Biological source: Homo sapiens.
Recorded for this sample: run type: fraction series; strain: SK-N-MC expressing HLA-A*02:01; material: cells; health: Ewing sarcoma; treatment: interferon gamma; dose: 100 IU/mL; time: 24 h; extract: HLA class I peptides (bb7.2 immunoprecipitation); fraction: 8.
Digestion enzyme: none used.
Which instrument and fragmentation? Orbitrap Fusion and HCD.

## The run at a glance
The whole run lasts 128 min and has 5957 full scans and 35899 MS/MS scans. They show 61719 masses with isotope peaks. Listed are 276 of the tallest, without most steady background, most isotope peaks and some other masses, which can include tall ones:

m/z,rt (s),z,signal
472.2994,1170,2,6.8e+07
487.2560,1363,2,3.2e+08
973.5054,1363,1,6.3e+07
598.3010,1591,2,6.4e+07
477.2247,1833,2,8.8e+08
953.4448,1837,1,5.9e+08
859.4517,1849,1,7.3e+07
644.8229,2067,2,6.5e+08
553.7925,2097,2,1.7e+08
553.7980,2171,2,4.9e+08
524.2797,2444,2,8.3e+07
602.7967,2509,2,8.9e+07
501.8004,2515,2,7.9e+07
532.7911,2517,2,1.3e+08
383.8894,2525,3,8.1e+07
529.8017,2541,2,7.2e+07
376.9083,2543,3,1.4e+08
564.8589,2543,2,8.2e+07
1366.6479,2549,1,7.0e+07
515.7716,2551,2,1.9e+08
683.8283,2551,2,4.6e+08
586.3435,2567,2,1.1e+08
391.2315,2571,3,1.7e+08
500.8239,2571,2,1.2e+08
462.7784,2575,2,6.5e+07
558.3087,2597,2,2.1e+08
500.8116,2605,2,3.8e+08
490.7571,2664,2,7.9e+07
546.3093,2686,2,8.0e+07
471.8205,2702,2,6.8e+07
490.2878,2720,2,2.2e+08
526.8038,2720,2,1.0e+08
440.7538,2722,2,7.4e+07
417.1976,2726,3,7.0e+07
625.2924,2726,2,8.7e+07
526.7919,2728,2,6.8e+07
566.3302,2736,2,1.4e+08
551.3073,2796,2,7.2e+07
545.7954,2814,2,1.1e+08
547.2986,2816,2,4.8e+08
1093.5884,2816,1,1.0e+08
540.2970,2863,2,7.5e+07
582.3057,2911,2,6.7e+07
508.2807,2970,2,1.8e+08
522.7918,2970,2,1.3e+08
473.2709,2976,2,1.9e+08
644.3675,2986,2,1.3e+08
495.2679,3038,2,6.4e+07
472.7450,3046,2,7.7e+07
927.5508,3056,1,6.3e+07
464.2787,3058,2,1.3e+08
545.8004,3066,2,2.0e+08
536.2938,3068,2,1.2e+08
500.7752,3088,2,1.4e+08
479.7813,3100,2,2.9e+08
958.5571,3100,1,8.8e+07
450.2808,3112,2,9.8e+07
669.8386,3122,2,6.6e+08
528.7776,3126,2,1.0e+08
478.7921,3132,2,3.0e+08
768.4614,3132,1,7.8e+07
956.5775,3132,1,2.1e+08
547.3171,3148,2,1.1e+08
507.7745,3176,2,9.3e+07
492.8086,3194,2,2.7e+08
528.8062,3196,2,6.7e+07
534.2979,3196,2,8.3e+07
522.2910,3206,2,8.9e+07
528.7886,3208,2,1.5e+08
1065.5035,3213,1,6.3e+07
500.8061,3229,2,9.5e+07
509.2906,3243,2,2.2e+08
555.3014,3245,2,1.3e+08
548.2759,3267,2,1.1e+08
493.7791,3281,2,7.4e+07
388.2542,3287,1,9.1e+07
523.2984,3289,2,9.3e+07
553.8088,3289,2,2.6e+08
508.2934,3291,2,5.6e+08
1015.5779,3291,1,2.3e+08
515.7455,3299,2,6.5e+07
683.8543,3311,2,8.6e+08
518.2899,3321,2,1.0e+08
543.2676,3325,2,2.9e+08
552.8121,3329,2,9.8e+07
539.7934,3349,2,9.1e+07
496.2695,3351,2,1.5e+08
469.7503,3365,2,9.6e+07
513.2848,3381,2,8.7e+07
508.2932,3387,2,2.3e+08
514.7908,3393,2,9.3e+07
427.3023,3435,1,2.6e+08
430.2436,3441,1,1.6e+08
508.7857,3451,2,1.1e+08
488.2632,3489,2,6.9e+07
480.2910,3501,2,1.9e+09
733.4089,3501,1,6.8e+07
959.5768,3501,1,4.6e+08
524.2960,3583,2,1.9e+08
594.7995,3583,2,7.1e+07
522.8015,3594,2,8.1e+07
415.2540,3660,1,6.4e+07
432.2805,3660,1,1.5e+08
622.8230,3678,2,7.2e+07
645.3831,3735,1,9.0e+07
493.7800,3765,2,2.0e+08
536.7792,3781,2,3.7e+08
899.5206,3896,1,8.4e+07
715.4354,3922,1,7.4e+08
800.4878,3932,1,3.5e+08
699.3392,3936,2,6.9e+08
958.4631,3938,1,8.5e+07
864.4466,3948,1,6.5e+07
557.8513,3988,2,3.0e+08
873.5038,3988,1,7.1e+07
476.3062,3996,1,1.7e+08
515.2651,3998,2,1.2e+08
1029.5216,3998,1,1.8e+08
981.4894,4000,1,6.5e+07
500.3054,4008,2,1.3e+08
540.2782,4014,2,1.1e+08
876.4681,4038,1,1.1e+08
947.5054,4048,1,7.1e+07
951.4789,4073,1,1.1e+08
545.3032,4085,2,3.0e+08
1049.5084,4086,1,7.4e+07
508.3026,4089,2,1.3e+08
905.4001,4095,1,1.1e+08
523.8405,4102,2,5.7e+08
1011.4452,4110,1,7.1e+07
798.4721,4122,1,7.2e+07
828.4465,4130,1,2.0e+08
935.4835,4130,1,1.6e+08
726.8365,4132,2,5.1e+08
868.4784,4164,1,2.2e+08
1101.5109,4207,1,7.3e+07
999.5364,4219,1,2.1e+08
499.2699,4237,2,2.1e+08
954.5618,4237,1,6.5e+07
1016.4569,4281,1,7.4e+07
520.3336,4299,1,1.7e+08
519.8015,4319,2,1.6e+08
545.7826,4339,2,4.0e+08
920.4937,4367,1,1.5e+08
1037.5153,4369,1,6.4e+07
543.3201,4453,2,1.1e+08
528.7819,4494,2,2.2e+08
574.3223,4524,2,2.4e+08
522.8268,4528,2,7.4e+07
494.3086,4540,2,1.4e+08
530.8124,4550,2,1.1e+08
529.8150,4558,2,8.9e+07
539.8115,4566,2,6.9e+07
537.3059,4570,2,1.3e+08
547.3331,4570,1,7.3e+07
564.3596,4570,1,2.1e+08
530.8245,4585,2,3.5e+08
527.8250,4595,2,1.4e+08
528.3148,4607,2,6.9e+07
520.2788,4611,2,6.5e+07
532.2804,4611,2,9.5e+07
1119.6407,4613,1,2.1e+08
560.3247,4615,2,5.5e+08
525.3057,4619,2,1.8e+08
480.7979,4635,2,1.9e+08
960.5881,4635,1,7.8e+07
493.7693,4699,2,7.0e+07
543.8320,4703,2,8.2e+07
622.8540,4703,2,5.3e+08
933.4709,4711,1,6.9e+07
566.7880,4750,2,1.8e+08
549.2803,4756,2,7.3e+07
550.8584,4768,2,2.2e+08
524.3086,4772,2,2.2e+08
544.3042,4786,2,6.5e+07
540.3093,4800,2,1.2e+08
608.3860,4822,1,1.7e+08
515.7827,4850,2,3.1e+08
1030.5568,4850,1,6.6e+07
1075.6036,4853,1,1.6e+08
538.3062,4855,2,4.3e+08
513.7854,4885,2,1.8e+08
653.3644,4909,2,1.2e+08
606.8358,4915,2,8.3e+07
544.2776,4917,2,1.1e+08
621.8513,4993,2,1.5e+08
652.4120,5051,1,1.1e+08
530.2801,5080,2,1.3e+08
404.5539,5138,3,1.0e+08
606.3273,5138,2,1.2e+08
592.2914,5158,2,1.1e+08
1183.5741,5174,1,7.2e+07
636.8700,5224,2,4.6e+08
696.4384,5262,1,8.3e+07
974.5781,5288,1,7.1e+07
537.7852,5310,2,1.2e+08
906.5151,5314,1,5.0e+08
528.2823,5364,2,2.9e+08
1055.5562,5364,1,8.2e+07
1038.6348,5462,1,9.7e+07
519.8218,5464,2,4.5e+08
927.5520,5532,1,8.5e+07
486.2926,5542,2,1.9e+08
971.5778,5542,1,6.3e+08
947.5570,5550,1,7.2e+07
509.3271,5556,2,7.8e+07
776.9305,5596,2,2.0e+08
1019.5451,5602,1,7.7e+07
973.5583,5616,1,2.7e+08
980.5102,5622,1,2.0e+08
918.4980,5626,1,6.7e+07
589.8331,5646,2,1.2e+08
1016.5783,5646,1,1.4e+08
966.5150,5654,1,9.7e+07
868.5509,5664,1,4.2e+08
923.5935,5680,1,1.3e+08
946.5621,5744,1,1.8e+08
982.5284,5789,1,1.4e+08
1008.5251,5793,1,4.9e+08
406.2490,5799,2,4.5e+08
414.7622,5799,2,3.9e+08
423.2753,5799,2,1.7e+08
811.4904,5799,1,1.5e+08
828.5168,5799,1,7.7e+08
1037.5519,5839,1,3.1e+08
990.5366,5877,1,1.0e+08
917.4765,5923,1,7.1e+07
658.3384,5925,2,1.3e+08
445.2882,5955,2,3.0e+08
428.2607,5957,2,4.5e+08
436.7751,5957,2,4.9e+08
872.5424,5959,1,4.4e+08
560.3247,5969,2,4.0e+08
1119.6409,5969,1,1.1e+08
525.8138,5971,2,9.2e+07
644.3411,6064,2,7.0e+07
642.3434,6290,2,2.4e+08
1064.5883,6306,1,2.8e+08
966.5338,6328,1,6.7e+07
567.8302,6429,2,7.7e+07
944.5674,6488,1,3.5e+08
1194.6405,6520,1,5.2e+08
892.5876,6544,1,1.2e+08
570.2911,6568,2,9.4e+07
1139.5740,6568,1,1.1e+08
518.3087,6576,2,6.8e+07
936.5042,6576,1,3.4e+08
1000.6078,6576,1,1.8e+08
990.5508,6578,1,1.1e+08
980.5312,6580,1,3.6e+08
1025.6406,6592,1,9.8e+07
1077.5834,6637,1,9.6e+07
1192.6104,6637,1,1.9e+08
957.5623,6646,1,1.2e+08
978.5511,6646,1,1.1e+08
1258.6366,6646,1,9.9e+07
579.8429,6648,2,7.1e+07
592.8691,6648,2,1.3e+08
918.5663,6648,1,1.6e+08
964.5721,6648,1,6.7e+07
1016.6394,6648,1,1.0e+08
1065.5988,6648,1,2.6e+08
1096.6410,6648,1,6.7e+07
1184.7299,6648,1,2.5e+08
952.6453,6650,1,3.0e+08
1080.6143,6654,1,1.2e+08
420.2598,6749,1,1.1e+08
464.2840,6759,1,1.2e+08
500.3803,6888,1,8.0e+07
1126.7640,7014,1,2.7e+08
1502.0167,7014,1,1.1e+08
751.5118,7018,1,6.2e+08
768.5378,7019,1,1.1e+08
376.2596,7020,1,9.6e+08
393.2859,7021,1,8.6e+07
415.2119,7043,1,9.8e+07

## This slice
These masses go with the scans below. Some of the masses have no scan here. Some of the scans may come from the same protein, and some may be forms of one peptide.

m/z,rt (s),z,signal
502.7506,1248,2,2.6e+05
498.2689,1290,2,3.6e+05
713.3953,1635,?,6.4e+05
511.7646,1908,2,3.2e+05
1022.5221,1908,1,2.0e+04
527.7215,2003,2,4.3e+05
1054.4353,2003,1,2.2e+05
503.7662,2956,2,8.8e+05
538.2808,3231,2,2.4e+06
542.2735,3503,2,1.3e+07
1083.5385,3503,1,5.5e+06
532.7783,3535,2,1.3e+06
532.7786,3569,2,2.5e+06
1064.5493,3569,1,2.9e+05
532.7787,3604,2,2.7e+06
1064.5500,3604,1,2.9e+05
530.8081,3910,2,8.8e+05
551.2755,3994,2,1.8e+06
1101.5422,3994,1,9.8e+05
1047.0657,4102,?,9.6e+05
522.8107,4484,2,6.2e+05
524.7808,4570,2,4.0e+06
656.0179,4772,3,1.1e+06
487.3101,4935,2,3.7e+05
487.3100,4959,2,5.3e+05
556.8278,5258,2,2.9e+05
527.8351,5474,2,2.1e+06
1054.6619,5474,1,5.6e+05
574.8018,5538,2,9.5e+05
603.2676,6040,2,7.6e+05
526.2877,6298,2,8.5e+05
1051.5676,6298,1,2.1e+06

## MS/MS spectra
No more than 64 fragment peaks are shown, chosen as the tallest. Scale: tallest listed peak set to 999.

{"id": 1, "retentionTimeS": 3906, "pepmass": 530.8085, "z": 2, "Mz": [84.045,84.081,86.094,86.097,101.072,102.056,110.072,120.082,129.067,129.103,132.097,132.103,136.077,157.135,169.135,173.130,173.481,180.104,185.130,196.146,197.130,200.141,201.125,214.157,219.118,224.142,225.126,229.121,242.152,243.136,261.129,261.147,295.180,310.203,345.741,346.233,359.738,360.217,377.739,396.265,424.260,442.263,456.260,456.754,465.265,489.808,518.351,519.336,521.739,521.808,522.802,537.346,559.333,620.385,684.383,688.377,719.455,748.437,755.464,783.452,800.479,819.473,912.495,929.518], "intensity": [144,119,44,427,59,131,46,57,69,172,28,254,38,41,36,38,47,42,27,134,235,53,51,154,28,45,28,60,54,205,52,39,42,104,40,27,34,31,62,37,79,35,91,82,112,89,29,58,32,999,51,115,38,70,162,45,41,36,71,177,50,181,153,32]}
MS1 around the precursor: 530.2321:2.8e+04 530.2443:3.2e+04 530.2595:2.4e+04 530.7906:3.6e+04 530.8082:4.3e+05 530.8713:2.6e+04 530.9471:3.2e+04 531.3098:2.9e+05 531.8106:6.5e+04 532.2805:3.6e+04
Suggested sequence: QIAKLM[Oxidation]VEL 99%
Ions assigned: 84.045 immonium E-H2O | 84.081 immonium K-NH3 | 86.097 immonium L/I | 101.072 a1 | 102.056 immonium E | 132.103 y1 | 157.135 internal IA-CO | 185.130 internal IA | 200.141 internal AK | 201.125 internal VE-CO | 214.157 a2 | 224.142 b2-H2O | 225.126 b2-NH3 | 229.121 internal VE | 242.152 b2 | 243.136 y2-H2O | 261.129 internal LM[Oxidation] | 261.147 y2 | 295.180 b3-H2O | 360.217 y3 | 424.260 b4-NH3 | 456.260 b8-H2O 2+ | 456.754 b8-NH3 2+ | 465.265 b8 2+ | 521.808 parent-H2O 2+ | 537.346 b5-NH3 | 684.383 b6-NH3 | 748.437 y6 | 783.452 b7-NH3 | 800.479 b7 | 819.473 y7 | 912.495 b8-NH3 | 929.518 b8

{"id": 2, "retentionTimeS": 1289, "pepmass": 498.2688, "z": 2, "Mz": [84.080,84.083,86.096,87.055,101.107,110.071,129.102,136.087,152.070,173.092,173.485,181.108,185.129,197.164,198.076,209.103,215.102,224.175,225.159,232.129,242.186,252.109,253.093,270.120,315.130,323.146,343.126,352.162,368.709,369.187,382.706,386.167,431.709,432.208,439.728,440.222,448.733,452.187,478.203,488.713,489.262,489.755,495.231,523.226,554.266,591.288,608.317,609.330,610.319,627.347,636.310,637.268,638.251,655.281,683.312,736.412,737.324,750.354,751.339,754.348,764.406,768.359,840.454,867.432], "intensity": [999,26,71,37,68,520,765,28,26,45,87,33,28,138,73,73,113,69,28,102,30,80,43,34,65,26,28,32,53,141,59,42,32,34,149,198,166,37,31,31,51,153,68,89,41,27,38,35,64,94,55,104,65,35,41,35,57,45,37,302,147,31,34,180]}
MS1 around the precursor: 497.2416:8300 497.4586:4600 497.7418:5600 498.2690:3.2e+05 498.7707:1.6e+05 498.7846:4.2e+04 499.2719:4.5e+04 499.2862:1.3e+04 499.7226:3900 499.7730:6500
Suggested sequence: KLAENAHNV 99%
Ions assigned: 84.080 immonium K-NH3 | 86.096 immonium L/I | 87.055 immonium N | 101.107 a1 | 110.071 immonium H | 181.108 internal AH-CO | 185.129 internal LA | 209.103 internal AH | 215.102 y2-NH3 | 224.175 b2-H2O | 225.159 b2-NH3 | 232.129 y2 | 242.186 b2 | 252.109 internal HN | 315.130 internal AEN | 323.146 internal NAH | 352.162 y3-NH3 | 369.187 y3 | 382.706 b7 2+ | 386.167 internal AENA | 439.728 b8 2+ | 440.222 y4 | 452.187 internal ENAH | 489.262 parent-H2O 2+ | 489.755 parent-NH3 2+ | 554.266 y5 | 609.330 b6-H2O | 610.319 b6-NH3 | 627.347 b6 | 683.312 y6 | 736.412 a7 | 737.324 y7-NH3 | 754.348 y7 | 764.406 b7 | 867.432 y8

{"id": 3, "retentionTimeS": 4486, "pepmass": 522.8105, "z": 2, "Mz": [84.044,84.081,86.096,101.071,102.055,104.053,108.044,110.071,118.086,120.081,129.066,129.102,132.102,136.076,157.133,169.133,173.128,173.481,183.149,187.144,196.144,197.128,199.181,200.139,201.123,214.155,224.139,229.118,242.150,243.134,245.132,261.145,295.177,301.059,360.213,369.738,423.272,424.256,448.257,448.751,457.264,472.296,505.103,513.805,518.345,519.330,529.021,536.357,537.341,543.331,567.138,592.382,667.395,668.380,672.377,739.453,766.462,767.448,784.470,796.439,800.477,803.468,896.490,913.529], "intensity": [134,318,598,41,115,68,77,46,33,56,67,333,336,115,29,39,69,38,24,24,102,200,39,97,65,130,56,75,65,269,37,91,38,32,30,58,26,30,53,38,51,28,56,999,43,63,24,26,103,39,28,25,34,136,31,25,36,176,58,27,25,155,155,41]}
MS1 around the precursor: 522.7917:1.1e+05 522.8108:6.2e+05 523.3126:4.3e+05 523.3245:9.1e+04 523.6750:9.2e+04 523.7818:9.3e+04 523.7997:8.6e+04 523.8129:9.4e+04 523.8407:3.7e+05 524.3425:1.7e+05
Against scan 1, this peptide measures about 16.00 Da lighter. Recurring here: that scan's b2, y1, y2 and y3. Shifted by that mass, divided by the ion's charge: that scan's b7 to 784.470, b8 2+ to 457.264, y7 to 803.468.
Suggested sequence: QIAKLMVEL 99%
Ions assigned: 84.044 immonium E-H2O | 84.081 immonium K-NH3 | 86.096 immonium L/I | 101.071 a1 | 102.055 immonium E | 104.053 immonium M | 132.102 y1 | 200.139 internal AK | 201.123 internal VE-CO | 214.155 a2 | 224.139 b2-H2O | 229.118 internal VE | 242.150 b2 | 243.134 y2-H2O | 245.132 internal LM | 261.145 y2 | 295.177 b3-H2O | 360.213 y3 | 423.272 b4-H2O | 424.256 b4-NH3 | 448.257 b8-H2O 2+ | 448.751 b8-NH3 2+ | 457.264 b8 2+ | 472.296 internal KLMV | 513.805 parent-H2O 2+ | 536.357 b5-H2O | 537.341 b5-NH3 | 667.395 b6-H2O | 668.380 b6-NH3 | 766.462 b7-H2O | 767.448 b7-NH3 | 784.470 b7 | 803.468 y7 | 896.490 b8-NH3

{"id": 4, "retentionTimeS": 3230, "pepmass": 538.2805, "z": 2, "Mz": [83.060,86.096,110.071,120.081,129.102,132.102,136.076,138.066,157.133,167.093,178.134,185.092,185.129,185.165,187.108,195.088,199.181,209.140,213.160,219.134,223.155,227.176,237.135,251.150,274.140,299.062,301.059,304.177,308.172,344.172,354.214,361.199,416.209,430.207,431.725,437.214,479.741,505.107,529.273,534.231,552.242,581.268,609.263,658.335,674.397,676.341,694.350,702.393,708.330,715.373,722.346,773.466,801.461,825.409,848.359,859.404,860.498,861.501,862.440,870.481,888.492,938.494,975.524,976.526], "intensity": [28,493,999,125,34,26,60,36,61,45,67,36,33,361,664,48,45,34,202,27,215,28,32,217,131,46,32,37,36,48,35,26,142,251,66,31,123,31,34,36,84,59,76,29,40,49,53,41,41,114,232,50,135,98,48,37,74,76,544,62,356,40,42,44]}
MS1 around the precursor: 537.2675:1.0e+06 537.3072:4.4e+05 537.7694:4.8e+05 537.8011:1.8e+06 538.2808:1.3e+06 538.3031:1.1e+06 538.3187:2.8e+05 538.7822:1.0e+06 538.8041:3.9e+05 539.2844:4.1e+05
Suggested sequence: HLADDLGHVV 99%
Ions assigned: 86.096 immonium L/I | 110.071 immonium H | 223.155 a2 | 251.150 b2 | 304.177 b3-H2O | 308.172 internal LGH | 354.214 y3 | 430.207 b8 2+ | 437.214 b4 | 479.741 b9 2+ | 529.273 parent-H2O 2+ | 534.231 b5-H2O | 552.242 b5 | 694.350 a7 | 722.346 b7 | 825.409 y8 | 859.404 b8 | 938.494 y9

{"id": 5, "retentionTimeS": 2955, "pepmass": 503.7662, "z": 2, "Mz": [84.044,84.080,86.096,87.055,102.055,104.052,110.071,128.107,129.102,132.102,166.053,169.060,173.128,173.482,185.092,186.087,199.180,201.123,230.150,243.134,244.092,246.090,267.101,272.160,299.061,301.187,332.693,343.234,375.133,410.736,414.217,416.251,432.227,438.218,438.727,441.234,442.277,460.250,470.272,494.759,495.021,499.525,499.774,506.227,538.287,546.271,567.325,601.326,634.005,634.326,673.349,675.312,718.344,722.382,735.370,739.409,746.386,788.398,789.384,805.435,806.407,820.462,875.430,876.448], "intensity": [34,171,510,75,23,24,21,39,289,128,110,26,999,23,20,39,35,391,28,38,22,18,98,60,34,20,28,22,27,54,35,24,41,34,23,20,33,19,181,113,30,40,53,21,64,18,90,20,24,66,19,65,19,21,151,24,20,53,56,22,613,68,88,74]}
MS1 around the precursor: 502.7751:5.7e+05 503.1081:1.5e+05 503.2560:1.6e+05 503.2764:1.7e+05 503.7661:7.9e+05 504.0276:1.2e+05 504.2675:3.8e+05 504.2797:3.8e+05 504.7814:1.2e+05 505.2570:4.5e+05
Suggested sequence: SLATKMNEL 99%
Ions assigned: 84.044 immonium E-H2O | 84.080 immonium K-NH3 | 86.096 immonium L/I | 87.055 immonium N | 102.055 immonium E | 104.052 immonium M | 132.102 y1 | 173.128 a2 | 201.123 b2 | 230.150 internal TK | 243.134 y2-H2O | 244.092 internal NE | 246.090 internal MN | 272.160 b3 | 301.187 internal ATK | 375.133 internal MNE | 432.227 internal ATKM | 438.218 b8 2+ | 460.250 y8 2+ | 494.759 parent-H2O 2+ | 506.227 y4 | 634.326 y5 | 718.344 y6-NH3 | 735.370 y6 | 746.386 b7 | 788.398 y7-H2O | 789.384 y7-NH3 | 806.407 y7 | 875.430 b8

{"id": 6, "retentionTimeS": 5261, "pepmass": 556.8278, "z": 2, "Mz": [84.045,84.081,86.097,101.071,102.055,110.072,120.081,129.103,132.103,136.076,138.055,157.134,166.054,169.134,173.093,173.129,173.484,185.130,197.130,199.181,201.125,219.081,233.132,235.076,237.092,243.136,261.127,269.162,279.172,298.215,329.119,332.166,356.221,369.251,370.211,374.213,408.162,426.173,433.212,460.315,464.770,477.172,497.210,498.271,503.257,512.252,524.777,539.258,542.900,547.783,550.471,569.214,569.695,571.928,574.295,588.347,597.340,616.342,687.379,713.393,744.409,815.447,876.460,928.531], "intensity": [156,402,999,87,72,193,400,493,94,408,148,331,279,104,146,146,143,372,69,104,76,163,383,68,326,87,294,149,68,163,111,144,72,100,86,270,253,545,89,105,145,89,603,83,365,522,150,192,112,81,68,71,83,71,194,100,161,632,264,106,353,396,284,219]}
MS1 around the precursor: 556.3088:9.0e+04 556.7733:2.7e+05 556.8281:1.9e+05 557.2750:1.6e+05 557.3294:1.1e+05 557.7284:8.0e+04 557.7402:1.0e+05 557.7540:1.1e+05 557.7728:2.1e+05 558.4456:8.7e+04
Suggested sequence: ALLAFVQTHL 99%
Ions assigned: 84.045 immonium Q-NH3 | 86.097 immonium L/I | 101.071 immonium Q | 110.072 immonium H | 120.081 immonium F | 132.103 y1 | 157.134 a2 | 185.130 b2 | 269.162 y2 | 298.215 b3 | 369.251 b4 | 370.211 y3 | 464.770 y8 2+ | 498.271 y4 | 597.340 y5 | 744.409 y6 | 815.447 y7 | 928.531 y8

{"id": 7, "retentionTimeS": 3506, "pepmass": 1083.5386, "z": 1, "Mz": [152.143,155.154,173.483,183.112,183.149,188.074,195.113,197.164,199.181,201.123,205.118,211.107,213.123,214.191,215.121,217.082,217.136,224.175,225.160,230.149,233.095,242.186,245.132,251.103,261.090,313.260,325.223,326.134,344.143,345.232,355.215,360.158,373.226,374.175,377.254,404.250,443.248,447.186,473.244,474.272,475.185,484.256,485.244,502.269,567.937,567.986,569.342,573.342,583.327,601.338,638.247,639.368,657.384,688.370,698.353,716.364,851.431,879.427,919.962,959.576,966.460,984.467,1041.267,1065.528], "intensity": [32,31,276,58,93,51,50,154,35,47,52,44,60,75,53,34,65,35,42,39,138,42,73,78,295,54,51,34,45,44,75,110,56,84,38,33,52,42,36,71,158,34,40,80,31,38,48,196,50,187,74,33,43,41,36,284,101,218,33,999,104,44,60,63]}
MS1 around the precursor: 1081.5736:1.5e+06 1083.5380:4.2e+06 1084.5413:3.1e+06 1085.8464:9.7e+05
Suggested sequence: KIMEVDYSV 99%
Ions assigned: 205.118 y2 | 214.191 a2 | 242.186 b2 | 326.134 internal EVD-H2O | 344.143 internal EVD | 345.232 a3 | 360.158 internal MEV | 373.226 b3 | 374.175 internal IME | 473.244 internal IMEV | 474.272 a4 | 475.185 internal MEVD | 484.256 b4-H2O | 485.244 b4-NH3 | 502.269 b4 | 573.342 a5 | 583.327 b5-H2O | 601.338 b5 | 688.370 a6 | 698.353 b6-H2O | 716.364 b6 | 851.431 a7 | 879.427 b7 | 966.460 b8 | 1065.528 parent-H2O

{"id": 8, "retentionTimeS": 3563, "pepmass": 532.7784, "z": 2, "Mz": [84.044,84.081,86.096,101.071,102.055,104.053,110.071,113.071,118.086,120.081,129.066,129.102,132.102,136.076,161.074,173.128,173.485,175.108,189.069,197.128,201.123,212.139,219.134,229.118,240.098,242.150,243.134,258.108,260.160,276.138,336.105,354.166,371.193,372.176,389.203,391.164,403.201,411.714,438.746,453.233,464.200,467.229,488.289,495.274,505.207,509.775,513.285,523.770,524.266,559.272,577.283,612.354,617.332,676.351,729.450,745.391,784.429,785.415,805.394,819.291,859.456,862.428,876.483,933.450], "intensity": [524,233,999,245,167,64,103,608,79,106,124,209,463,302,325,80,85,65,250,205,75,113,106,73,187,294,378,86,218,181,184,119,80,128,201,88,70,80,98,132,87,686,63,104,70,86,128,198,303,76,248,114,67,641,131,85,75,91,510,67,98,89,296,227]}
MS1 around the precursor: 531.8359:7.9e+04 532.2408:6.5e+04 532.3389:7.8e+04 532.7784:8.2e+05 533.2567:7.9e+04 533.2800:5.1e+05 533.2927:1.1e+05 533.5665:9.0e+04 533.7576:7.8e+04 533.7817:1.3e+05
Suggested sequence: GMM[Oxidation]KLVEQL 99%
Ions assigned: 84.044 immonium E-H2O | 84.081 immonium K-NH3 | 86.096 immonium L/I | 101.071 immonium Q | 102.055 immonium E | 104.053 immonium M | 132.102 y1 | 161.074 a2 | 189.069 b2 | 201.123 internal VE-CO | 229.118 internal VE | 240.098 internal EQ-H2O | 242.150 y2-H2O | 243.134 y2-NH3 | 258.108 internal EQ | 260.160 y2 | 276.138 internal M[Oxidation]K | 336.105 b3 | 371.193 y3-H2O | 372.176 y3-NH3 | 389.203 y3 | 403.201 b7 2+ | 438.746 y7 2+ | 464.200 b4 | 467.229 b8 2+ | 488.289 internal M[Oxidation]KLV | 513.285 b5-CH4SO | 523.770 parent-H2O 2+ | 524.266 parent-NH3 2+ | 559.272 b5-H2O | 577.283 b5 | 612.354 b6-CH4SO | 676.351 b6 | 729.450 y6 | 805.394 b7 | 859.456 y7-NH3 | 876.483 y7 | 933.450 b8

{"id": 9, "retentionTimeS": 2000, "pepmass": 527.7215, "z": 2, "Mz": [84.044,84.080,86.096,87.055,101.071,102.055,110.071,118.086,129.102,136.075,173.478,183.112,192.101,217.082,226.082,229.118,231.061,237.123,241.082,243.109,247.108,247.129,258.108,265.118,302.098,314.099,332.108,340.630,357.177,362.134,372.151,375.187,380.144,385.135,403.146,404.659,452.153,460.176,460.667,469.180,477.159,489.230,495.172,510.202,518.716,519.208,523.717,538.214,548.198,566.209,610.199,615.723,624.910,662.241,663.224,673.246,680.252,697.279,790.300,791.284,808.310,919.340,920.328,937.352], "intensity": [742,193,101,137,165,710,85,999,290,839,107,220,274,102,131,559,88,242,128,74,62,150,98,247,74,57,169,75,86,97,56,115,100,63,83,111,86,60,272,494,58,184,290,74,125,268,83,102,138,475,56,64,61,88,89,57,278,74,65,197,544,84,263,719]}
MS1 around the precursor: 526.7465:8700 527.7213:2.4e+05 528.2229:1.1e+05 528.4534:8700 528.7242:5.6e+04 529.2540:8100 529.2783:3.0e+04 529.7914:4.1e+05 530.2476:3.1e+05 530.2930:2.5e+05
Suggested sequence: YTDDANQEV 99%
Ions assigned: 84.044 immonium E-H2O | 87.055 immonium N | 101.071 immonium Q | 102.055 immonium E | 118.086 y1 | 136.075 immonium Y | 217.082 internal TD | 229.118 y2-H2O | 231.061 internal DD | 237.123 a2 | 243.109 internal NQ | 247.108 b2-H2O | 247.129 y2 | 258.108 internal QE | 265.118 b2 | 302.098 internal DDA | 314.099 internal TDD-H2O | 332.108 internal TDD | 357.177 y3-H2O | 362.134 b3-H2O | 372.151 internal NQE | 375.187 y3 | 380.144 b3 | 403.146 internal TDDA | 477.159 b4-H2O | 489.230 y4 | 495.172 b4 | 518.716 parent-H2O 2+ | 519.208 parent-NH3 2+ | 538.214 a5 | 548.198 b5-H2O | 566.209 b5 | 662.241 b6-H2O | 663.224 b6-NH3 | 680.252 b6 | 790.300 b7-H2O | 791.284 b7-NH3 | 808.310 b7 | 919.340 b8-H2O | 920.328 b8-NH3 | 937.352 b8

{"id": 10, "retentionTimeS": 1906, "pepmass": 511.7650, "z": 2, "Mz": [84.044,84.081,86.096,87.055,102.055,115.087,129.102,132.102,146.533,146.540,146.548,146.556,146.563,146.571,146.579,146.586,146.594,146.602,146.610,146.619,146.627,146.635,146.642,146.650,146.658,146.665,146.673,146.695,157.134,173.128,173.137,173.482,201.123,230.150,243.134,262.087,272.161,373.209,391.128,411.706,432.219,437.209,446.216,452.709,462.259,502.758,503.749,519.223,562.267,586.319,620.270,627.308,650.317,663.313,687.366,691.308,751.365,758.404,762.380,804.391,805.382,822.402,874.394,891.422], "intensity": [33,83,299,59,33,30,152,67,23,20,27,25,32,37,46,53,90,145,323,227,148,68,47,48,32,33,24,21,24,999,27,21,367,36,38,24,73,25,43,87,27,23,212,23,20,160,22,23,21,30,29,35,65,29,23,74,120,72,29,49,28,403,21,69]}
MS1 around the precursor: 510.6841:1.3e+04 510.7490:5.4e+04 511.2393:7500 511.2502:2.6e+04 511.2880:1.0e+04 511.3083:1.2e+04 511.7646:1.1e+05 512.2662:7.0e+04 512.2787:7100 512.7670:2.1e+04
Against scan 5, the neutral mass is about 16.00 Da heavier. Recurring here: that scan's b2, b3 and y1. Shifted by that mass, divided by the ion's charge: scan 5's b7 to 762.380, b8 to 891.422, b8 2+ to 446.216, y5 to 650.317, y6 to 751.365.
Suggested sequence: SLATKM[Oxidation]NEL 98%
Ions assigned: 84.044 immonium E-H2O | 84.081 immonium K-NH3 | 86.096 immonium L/I | 87.055 immonium N | 102.055 immonium E | 132.102 y1 | 173.128 a2 | 201.123 b2 | 230.150 internal TK | 243.134 y2-H2O | 262.087 internal M[Oxidation]N | 272.161 b3 | 373.209 b4 | 391.128 internal M[Oxidation]NE | 411.706 y7 2+ | 437.209 b8-H2O 2+ | 446.216 b8 2+ | 502.758 parent-H2O 2+ | 519.223 internal KM[Oxidation]NE | 586.319 y5-CH4SO | 650.317 y5 | 687.366 y6-CH4SO | 751.365 y6 | 758.404 y7-CH4SO | 762.380 b7 | 804.391 y7-H2O | 805.382 y7-NH3 | 822.402 y7 | 874.394 b8-NH3 | 891.422 b8

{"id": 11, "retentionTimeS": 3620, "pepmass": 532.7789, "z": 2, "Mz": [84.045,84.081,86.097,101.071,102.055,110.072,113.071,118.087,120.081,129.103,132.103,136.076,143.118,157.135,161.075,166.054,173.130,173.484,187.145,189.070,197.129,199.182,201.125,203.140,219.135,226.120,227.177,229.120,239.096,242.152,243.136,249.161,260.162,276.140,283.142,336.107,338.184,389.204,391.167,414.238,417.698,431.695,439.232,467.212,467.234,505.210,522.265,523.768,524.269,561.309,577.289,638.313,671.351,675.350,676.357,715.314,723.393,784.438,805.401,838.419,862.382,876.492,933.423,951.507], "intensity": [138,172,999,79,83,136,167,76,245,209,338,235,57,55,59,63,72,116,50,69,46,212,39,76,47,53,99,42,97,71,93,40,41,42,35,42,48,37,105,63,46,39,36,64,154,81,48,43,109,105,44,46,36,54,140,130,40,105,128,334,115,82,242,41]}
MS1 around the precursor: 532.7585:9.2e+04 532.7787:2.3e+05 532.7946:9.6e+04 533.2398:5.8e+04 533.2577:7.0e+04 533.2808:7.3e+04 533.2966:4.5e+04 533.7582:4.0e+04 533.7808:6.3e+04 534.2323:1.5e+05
Same precursor as scan 8. The peaks in common include scan 8's b5, b6, b7, b8 2+, y1, y2, y3 and y7.
Suggested sequence: GMM[Oxidation]KLVEQL 99%
Ions assigned: 84.045 immonium E-H2O | 84.081 immonium K-NH3 | 86.097 immonium L/I | 101.071 immonium Q | 102.055 immonium E | 132.103 y1 | 161.075 a2 | 189.070 b2 | 242.152 y2-H2O | 243.136 y2-NH3 | 260.162 y2 | 336.107 b3 | 389.204 y3 | 467.234 b8 2+ | 524.269 parent-NH3 2+ | 577.289 b5 | 676.357 b6 | 805.401 b7 | 876.492 y7

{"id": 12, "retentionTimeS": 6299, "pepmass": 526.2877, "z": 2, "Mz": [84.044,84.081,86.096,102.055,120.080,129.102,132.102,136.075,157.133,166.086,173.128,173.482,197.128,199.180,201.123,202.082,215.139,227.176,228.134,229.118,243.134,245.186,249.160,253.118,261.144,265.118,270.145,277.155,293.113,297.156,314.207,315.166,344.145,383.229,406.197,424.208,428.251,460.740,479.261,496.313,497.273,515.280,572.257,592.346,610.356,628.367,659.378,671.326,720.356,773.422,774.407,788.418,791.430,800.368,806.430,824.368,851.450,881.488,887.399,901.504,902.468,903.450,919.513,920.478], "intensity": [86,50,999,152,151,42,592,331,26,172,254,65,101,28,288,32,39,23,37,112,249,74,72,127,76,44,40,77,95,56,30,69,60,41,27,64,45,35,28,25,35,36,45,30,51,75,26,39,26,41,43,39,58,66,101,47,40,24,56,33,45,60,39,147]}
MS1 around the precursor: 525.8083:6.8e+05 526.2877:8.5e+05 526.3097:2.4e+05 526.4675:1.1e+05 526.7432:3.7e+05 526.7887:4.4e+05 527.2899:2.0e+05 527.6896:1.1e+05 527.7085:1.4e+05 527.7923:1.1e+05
Suggested sequence: SILNSLYEL 99%
Ions assigned: 84.044 immonium E-H2O | 86.096 immonium L/I | 102.055 immonium E | 132.102 y1 | 136.075 immonium Y | 173.128 a2 | 199.180 internal IL-CO | 201.123 b2 | 202.082 internal NS | 227.176 internal IL | 228.134 internal LN | 243.134 y2-H2O | 249.160 internal LY-CO | 261.144 y2 | 265.118 internal YE-CO | 277.155 internal LY | 293.113 internal YE | 297.156 internal LNS-H2O | 314.207 b3 | 315.166 internal LNS | 406.197 y3-H2O | 424.208 y3 | 428.251 b4 | 497.273 b5-H2O | 515.280 b5 | 610.356 b6-H2O | 628.367 b6 | 720.356 y6-H2O | 773.422 b7-H2O | 774.407 b7-NH3 | 791.430 b7 | 851.450 y7 | 902.468 b8-H2O | 903.450 b8-NH3 | 920.478 b8
Likely also present: DIIDDVESF, 2+, precursor 526.74. Ions: 166.086 y1 | 229.118 b2 | 253.118 y2 | 572.257 b5 | 671.326 b6 | 800.368 b7 | 824.368 y7 | 887.399 b8

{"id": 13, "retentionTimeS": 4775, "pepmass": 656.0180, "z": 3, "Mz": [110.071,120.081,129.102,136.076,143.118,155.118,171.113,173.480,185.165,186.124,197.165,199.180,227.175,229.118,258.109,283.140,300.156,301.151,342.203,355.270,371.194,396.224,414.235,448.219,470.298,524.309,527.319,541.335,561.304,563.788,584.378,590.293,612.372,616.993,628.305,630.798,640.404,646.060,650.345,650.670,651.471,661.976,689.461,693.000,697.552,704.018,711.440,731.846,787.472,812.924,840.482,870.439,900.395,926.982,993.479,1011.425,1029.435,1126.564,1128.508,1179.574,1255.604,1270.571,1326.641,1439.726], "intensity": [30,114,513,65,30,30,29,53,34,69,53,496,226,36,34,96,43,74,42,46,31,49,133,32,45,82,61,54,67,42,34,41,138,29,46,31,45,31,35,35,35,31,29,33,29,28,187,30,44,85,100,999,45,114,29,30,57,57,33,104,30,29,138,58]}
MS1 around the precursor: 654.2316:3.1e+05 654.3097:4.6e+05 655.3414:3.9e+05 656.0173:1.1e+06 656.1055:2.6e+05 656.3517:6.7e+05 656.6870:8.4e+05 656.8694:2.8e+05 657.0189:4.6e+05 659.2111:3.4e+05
Suggested sequence: no peptide assigned

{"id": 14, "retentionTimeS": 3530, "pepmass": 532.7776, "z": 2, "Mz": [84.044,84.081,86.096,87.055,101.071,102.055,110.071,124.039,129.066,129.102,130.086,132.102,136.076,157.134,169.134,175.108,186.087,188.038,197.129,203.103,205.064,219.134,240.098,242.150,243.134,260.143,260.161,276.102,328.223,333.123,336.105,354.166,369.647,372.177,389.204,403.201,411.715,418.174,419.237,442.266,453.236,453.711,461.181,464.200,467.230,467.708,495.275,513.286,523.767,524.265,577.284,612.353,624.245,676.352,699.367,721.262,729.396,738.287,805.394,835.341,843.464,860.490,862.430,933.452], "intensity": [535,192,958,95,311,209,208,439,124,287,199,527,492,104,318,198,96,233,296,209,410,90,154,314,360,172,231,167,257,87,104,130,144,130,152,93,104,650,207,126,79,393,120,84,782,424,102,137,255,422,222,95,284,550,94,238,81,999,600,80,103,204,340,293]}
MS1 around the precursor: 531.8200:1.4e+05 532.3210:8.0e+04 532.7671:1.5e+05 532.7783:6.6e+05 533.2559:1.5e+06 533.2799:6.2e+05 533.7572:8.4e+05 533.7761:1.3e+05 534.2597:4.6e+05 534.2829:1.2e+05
Same precursor as scan 8. A modification may sit on another residue here, which would move the fragments between the two sites. Recurring here: that scan's b6, b7, b7 2+, b8, b8 2+, y1, y2 and y3.
Suggested sequence: GM[Oxidation]MKLVEQL 99%
Ions assigned: 84.044 immonium E-H2O | 84.081 immonium K-NH3 | 86.096 immonium L/I | 101.071 immonium Q | 102.055 immonium E | 132.102 y1 | 205.064 b2 | 242.150 y2-H2O | 243.134 y2-NH3 | 260.161 y2 | 336.105 b3 | 372.177 y3-NH3 | 389.204 y3 | 403.201 b7 2+ | 464.200 b4 | 467.230 b8 2+ | 513.286 b5-CH4SO | 524.265 parent-NH3 2+ | 577.284 b5 | 612.353 b6-CH4SO | 676.352 b6 | 805.394 b7 | 843.464 y7-NH3 | 860.490 y7 | 933.452 b8
Likely also present: GQM[Oxidation]QYNPVL, 2+, precursor 533.26. Ions: 186.087 b2 | 328.223 y3 | 333.123 b3 | 442.266 y4 | 461.181 b4 | 624.245 b5 | 738.287 b6 | 835.341 b7

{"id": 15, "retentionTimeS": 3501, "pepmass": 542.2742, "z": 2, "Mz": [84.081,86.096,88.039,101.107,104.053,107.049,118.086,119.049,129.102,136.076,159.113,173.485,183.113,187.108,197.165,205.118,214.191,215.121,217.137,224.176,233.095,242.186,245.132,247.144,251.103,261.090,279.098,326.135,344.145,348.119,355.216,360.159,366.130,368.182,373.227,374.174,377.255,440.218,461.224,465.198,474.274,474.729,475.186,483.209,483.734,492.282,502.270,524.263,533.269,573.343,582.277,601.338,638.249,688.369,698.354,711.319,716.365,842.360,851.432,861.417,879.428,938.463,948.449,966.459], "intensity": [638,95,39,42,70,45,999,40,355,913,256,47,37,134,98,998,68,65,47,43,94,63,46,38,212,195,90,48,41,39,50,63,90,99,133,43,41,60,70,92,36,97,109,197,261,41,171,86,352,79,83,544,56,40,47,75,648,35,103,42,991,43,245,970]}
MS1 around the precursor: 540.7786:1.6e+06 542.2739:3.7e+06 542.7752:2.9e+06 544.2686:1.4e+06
The same neutral mass as scan 7, at another charge and at about the same time. The peaks in common include scan 7's b2, b3, b4, b5, b6, b7, b8 and y2.
Suggested sequence: KIMEVDYSV 99%
Ions assigned: 84.081 immonium K-NH3 | 86.096 immonium L/I | 88.039 immonium D | 101.107 a1 | 104.053 immonium M | 118.086 y1 | 136.076 immonium Y | 187.108 y2-H2O | 205.118 y2 | 214.191 a2 | 217.137 internal IM-CO | 224.176 b2-H2O | 233.095 internal ME-CO | 242.186 b2 | 245.132 internal IM | 251.103 internal YS | 261.090 internal ME | 279.098 internal DY | 326.135 internal EVD-H2O | 344.145 internal EVD | 348.119 internal DYS-H2O | 355.216 b3-H2O | 360.159 internal MEV | 366.130 internal DYS | 368.182 y3 | 373.227 b3 | 374.174 internal IME | 440.218 b7 2+ | 465.198 y4-H2O | 474.274 a4 | 474.729 b8-H2O 2+ | 475.186 internal MEVD | 483.209 y4 | 483.734 b8 2+ | 502.270 b4 | 533.269 parent-H2O 2+ | 573.343 a5 | 582.277 y5 | 601.338 b5 | 688.369 a6 | 698.354 b6-H2O | 711.319 y6 | 716.365 b6 | 842.360 y7 | 851.432 a7 | 861.417 b7-H2O | 879.428 b7 | 938.463 a8 | 948.449 b8-H2O | 966.459 b8

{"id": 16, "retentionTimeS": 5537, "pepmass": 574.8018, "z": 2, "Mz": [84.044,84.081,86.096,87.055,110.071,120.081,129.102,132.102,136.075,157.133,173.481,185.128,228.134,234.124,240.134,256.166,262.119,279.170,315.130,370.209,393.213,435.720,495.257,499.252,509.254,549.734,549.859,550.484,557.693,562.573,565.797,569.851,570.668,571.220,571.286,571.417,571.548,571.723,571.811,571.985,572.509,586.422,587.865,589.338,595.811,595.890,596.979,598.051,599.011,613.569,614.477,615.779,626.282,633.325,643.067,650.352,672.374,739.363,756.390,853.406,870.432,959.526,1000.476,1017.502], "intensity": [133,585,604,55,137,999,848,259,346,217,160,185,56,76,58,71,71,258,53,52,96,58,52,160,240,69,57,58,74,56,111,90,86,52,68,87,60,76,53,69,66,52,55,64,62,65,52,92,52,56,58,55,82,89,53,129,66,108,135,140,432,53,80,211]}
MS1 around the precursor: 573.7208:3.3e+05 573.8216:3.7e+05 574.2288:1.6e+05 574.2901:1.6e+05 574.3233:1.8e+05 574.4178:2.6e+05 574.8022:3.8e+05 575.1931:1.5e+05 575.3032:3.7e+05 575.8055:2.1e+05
Suggested sequence: ALANESGLNFL 99%
Ions assigned: 84.044 immonium E-H2O | 86.096 immonium L/I | 87.055 immonium N | 120.081 immonium F | 132.102 y1 | 157.133 a2 | 185.128 b2 | 228.134 internal LN | 234.124 internal NF-CO | 256.166 b3 | 262.119 internal NF | 279.170 y2 | 315.130 internal ANE | 370.209 b4 | 393.213 y3 | 499.252 b5 | 565.797 parent-H2O 2+ | 626.282 b7-NH3 | 633.325 y6-NH3 | 650.352 y6 | 739.363 b8-NH3 | 756.390 b8 | 853.406 b9-NH3 | 870.432 b9 | 1000.476 b10-NH3 | 1017.502 b10

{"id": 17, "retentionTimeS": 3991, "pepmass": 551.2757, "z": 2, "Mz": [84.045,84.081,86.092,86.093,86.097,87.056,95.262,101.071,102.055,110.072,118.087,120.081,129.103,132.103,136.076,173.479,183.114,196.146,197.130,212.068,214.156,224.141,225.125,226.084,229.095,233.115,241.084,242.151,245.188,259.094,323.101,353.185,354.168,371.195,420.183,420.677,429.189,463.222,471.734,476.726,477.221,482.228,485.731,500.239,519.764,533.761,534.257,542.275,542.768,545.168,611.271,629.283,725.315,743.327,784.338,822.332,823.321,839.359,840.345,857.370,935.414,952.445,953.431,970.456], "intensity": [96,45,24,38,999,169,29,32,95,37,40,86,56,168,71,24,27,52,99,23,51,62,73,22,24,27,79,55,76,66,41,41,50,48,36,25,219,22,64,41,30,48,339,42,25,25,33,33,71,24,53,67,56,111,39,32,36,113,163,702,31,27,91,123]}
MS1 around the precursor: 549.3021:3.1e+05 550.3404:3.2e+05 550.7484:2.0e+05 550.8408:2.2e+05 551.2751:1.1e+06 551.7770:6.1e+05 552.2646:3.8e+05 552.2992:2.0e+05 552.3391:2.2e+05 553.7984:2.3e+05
Suggested sequence: QLEEENNLL 99%
Ions assigned: 84.045 immonium E-H2O | 86.097 immonium L/I | 87.056 immonium N | 101.071 a1 | 102.055 immonium E | 132.103 y1 | 214.156 a2 | 224.141 b2-H2O | 225.125 b2-NH3 | 229.095 internal NN | 241.084 internal EE-H2O | 242.151 b2 | 245.188 y2 | 259.094 internal EE | 353.185 b3-H2O | 354.168 b3-NH3 | 371.195 b3 | 482.228 b4-H2O | 500.239 b4 | 542.275 parent-H2O 2+ | 542.768 parent-NH3 2+ | 611.271 b5-H2O | 629.283 b5 | 725.315 b6-H2O | 743.327 b6 | 839.359 b7-H2O | 840.345 b7-NH3 | 857.370 b7 | 952.445 b8-H2O | 953.431 b8-NH3 | 970.456 b8

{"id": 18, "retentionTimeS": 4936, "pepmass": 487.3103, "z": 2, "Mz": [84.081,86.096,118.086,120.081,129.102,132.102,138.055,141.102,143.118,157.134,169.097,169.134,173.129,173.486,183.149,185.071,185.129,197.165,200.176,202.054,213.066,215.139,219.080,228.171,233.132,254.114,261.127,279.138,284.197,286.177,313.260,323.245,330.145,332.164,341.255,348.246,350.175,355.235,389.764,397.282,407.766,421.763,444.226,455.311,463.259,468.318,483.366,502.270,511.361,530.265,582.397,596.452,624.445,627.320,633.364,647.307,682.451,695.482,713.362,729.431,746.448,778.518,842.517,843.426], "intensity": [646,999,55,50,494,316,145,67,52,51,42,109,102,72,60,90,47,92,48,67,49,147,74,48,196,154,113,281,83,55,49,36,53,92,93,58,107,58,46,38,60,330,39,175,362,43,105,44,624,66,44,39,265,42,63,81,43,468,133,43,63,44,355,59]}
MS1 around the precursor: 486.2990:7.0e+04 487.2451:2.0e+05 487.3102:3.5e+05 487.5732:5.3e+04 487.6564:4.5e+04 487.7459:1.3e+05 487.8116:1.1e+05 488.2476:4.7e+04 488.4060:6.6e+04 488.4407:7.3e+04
Suggested sequence: KVLGILAM[Oxidation]I 99%
Ions assigned: 84.081 immonium K-NH3 | 86.096 immonium L/I | 132.102 y1 | 157.134 internal LA-CO | 185.129 internal LA | 200.176 a2 | 215.139 y2-CH4SO | 219.080 internal AM[Oxidation] | 228.171 b2 | 261.127 y2-H2O | 279.138 y2 | 284.197 internal LGI | 286.177 y3-CH4SO | 313.260 a3 | 323.245 b3-H2O | 332.164 y3-H2O | 341.255 b3 | 348.246 b7 2+ | 350.175 y3 | 355.235 internal GILA | 397.282 internal LGIL | 421.763 b8 2+ | 455.311 parent-CH4SO 2+ | 463.259 y4 | 483.366 a5 | 511.361 b5 | 596.452 a6 | 624.445 b6 | 633.364 y6 | 682.451 y7-CH4SO | 695.482 b7 | 746.448 y7 | 778.518 b8-CH4SO | 842.517 b8

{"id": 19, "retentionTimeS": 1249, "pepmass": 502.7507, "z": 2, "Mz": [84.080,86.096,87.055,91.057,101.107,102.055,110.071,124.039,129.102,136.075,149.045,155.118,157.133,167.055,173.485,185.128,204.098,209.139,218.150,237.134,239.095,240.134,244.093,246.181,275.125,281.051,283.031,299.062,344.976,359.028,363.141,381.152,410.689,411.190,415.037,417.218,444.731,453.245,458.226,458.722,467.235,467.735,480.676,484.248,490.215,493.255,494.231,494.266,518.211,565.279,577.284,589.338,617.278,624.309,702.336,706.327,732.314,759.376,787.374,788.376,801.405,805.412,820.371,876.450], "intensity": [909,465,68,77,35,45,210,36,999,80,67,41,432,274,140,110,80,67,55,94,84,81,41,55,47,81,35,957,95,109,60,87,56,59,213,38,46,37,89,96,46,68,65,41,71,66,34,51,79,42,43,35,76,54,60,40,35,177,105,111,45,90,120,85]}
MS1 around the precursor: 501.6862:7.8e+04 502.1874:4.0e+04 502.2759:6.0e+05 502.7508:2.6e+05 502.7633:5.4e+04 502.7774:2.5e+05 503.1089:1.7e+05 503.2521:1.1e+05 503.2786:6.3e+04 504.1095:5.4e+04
Suggested sequence: ALNEHHVNA 99%
Ions assigned: 86.096 immonium L/I | 87.055 immonium N | 102.055 immonium E | 110.071 immonium H | 157.133 a2 | 185.128 b2 | 204.098 y2 | 363.141 internal NEH-H2O | 381.152 internal NEH | 410.689 y7 2+ | 411.190 b4-NH3 | 458.226 b8 2+ | 458.722 y8-NH3 2+ | 467.235 y8 2+ | 494.231 parent-NH3 2+ | 518.211 internal NEHH | 565.279 b5 | 577.284 y5 | 702.336 b6 | 706.327 y6 | 801.405 b7 | 820.371 y7

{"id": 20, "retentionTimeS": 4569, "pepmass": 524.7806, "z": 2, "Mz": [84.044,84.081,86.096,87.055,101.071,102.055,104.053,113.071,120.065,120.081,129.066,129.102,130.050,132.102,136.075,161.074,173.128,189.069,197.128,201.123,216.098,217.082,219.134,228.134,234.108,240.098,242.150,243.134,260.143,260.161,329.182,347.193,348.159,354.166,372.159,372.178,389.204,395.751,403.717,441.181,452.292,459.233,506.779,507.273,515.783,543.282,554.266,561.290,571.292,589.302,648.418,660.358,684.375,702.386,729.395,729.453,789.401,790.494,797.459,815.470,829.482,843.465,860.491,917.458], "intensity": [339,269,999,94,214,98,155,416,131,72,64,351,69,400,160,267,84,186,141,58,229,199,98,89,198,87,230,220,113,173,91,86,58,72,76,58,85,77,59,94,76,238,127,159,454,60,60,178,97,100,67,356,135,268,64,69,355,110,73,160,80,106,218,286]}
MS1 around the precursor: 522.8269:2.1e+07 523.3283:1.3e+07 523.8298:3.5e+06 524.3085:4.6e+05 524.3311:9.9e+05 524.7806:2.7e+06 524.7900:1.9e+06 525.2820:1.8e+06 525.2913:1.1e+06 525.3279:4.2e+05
Relative to scan 14, this peptide measures about 15.99 Da lighter. Shared peaks include scan 14's y1, y2, y3 and y7. Shifted by that mass: that scan's b2 to 189.069, b5 to 561.290, b6 to 660.358, b7 to 789.401, b8 to 917.458.
Suggested sequence: GMMKLVEQL 99%
Ions assigned: 84.044 immonium E-H2O | 84.081 immonium K-NH3 | 86.096 immonium L/I | 101.071 immonium Q | 102.055 immonium E | 104.053 immonium M | 132.102 y1 | 161.074 a2 | 189.069 b2 | 242.150 y2-H2O | 243.134 y2-NH3 | 260.143 internal MK | 260.161 y2 | 372.178 y3-NH3 | 389.204 y3 | 459.233 b8 2+ | 543.282 b5-H2O | 561.290 b5 | 660.358 b6 | 729.453 y6 | 789.401 b7 | 843.465 y7-NH3 | 860.491 y7 | 917.458 b8

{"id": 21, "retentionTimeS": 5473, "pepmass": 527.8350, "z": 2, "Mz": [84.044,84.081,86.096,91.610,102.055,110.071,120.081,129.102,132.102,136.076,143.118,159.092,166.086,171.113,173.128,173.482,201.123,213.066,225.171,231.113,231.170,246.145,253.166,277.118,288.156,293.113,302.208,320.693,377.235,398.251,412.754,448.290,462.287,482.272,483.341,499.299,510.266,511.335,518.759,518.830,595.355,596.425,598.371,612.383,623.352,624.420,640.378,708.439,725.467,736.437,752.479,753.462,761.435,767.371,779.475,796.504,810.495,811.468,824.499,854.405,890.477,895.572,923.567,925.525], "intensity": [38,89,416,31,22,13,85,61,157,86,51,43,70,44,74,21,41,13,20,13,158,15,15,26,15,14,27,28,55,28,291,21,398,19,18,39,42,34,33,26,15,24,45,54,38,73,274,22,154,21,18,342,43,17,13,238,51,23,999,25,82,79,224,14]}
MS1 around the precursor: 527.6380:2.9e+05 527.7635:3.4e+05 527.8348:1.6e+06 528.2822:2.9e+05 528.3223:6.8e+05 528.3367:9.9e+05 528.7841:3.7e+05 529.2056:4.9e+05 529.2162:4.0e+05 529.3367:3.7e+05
Suggested sequence: RLQELLAVL 99%
Ions assigned: 84.044 immonium E-H2O | 86.096 immonium L/I | 102.055 immonium E | 132.102 y1 | 143.118 internal AV-CO | 171.113 internal AV | 231.170 y2 | 253.166 b2-NH3 | 302.208 y3 | 320.693 b5 2+ | 377.235 b6 2+ | 398.251 b3 | 412.754 b7 2+ | 462.287 b8 2+ | 510.266 b4-NH3 | 518.830 parent-H2O 2+ | 612.383 a5 | 623.352 b5-NH3 | 640.378 b5 | 725.467 a6 | 736.437 b6-NH3 | 753.462 b6 | 796.504 a7 | 824.499 b7 | 895.572 a8 | 923.567 b8

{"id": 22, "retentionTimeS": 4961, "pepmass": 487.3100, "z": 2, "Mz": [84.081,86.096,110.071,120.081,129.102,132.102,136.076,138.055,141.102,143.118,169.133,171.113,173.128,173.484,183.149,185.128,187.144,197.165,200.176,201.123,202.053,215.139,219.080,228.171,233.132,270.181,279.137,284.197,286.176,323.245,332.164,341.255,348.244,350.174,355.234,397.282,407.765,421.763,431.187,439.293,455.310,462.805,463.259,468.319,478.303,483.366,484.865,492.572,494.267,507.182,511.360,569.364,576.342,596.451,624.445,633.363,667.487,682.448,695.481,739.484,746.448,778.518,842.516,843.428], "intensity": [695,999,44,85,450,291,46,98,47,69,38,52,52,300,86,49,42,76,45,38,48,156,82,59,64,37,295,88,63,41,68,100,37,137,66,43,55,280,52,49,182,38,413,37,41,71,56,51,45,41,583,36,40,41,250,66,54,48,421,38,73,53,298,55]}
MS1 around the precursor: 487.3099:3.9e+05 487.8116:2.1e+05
The same precursor as scan 18 and at about the same time. Shared peaks include that scan's b8, b8 2+, y1, y2, y3, y4, y6 and y7.
Suggested sequence: KVLGILAM[Oxidation]I 99%
Ions assigned: 84.081 immonium K-NH3 | 86.096 immonium L/I | 132.102 y1 | 143.118 internal LG-CO | 171.113 internal LG | 185.128 internal LA | 200.176 a2 | 215.139 y2-CH4SO | 219.080 internal AM[Oxidation] | 228.171 b2 | 270.181 internal VLG | 279.137 y2 | 284.197 internal LGI | 286.176 y3-CH4SO | 323.245 b3-H2O | 332.164 y3-H2O | 341.255 b3 | 348.244 b7 2+ | 350.174 y3 | 355.234 internal GILA | 397.282 internal LGIL | 421.763 b8 2+ | 455.310 parent-CH4SO 2+ | 463.259 y4 | 478.303 parent-H2O 2+ | 483.366 a5 | 511.360 b5 | 569.364 y6-CH4SO | 576.342 y5 | 596.451 a6 | 624.445 b6 | 633.363 y6 | 667.487 a7 | 682.448 y7-CH4SO | 695.481 b7 | 746.448 y7 | 778.518 b8-CH4SO | 842.516 b8

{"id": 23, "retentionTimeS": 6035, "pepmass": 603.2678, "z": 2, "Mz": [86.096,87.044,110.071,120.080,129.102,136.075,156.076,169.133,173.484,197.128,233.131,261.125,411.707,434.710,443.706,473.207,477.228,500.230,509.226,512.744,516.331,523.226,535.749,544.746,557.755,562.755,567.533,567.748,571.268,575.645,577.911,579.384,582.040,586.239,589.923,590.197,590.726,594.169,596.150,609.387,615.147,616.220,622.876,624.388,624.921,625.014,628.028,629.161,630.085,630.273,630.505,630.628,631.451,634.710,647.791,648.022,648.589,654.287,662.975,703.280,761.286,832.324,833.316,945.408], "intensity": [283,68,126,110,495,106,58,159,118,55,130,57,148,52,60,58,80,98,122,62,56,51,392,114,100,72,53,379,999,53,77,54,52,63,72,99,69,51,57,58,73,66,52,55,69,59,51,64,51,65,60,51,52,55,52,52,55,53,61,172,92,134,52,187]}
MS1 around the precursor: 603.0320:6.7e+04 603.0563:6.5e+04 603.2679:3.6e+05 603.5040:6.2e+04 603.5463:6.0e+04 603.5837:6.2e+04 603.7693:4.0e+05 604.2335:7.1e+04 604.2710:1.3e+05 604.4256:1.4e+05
Suggested sequence: unassigned

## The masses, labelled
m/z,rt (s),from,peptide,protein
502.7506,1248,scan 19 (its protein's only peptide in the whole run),ALNEHHVNA,KRR1 (rests on one peptide)
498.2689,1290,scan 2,KLAENAHNV,RYR2 (or a close relative)
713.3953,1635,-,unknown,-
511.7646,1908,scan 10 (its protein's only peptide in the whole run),SLATKM[Oxidation]NEL,HAUS7 (rests on one peptide)
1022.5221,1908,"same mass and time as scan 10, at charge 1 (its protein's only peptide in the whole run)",SLATKM[Oxidation]NEL,HAUS7 (rests on one peptide)
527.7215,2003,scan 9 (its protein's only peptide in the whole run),YTDDANQEV,FNBP1L (rests on one peptide)
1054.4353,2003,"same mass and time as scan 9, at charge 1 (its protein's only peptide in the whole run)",YTDDANQEV,FNBP1L (rests on one peptide)
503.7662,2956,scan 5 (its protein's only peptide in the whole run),SLATKMNEL,HAUS7 (rests on one peptide)
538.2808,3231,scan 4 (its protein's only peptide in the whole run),HLADDLGHVV,MRPL50 (rests on one peptide)
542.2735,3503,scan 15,KIMEVDYSV,IGF2BP2
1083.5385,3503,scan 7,KIMEVDYSV,IGF2BP2
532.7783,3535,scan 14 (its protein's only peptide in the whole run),GM[Oxidation]MKLVEQL,LUC7L3 (rests on one peptide)
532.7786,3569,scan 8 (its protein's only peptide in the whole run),GMM[Oxidation]KLVEQL,LUC7L3 (rests on one peptide)
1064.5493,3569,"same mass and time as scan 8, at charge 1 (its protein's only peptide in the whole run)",GMM[Oxidation]KLVEQL,LUC7L3 (rests on one peptide)
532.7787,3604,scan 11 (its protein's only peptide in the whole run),GMM[Oxidation]KLVEQL,LUC7L3 (rests on one peptide)
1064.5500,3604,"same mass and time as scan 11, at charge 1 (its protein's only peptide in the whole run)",GMM[Oxidation]KLVEQL,LUC7L3 (rests on one peptide)
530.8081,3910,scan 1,QIAKLM[Oxidation]VEL,CCT5
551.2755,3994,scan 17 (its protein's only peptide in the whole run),QLEEENNLL,CBY1 (rests on one peptide)
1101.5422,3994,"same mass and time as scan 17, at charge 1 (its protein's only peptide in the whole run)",QLEEENNLL,CBY1 (rests on one peptide)
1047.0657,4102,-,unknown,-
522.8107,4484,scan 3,QIAKLMVEL,CCT5
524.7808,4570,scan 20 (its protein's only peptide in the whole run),GMMKLVEQL,LUC7L3 (rests on one peptide)
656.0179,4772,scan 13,unknown,-
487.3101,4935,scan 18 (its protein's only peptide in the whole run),KVLGILAM[Oxidation]I,PPA1 (rests on one peptide)
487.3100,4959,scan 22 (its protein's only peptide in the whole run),KVLGILAM[Oxidation]I,PPA1 (rests on one peptide)
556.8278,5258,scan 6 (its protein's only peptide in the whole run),ALLAFVQTHL,CUEDC2 (rests on one peptide)
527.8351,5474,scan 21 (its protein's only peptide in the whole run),RLQELLAVL,BRF2 (rests on one peptide)
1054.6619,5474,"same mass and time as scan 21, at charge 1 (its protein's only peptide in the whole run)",RLQELLAVL,BRF2 (rests on one peptide)
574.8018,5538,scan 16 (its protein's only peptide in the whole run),ALANESGLNFL,AFG2A (rests on one peptide)
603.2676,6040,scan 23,unknown,-
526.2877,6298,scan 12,SILNSLYEL,RYR2
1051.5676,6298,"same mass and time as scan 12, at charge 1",SILNSLYEL,RYR2

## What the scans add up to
- Scans 2 and 12: 2 peptides of Ryanodine receptor 2 (RYR2, Q92736). These scans cover residues 528-536 and 998-1006 of its 4967 residues. 1 of the peptides could also come from a close relative.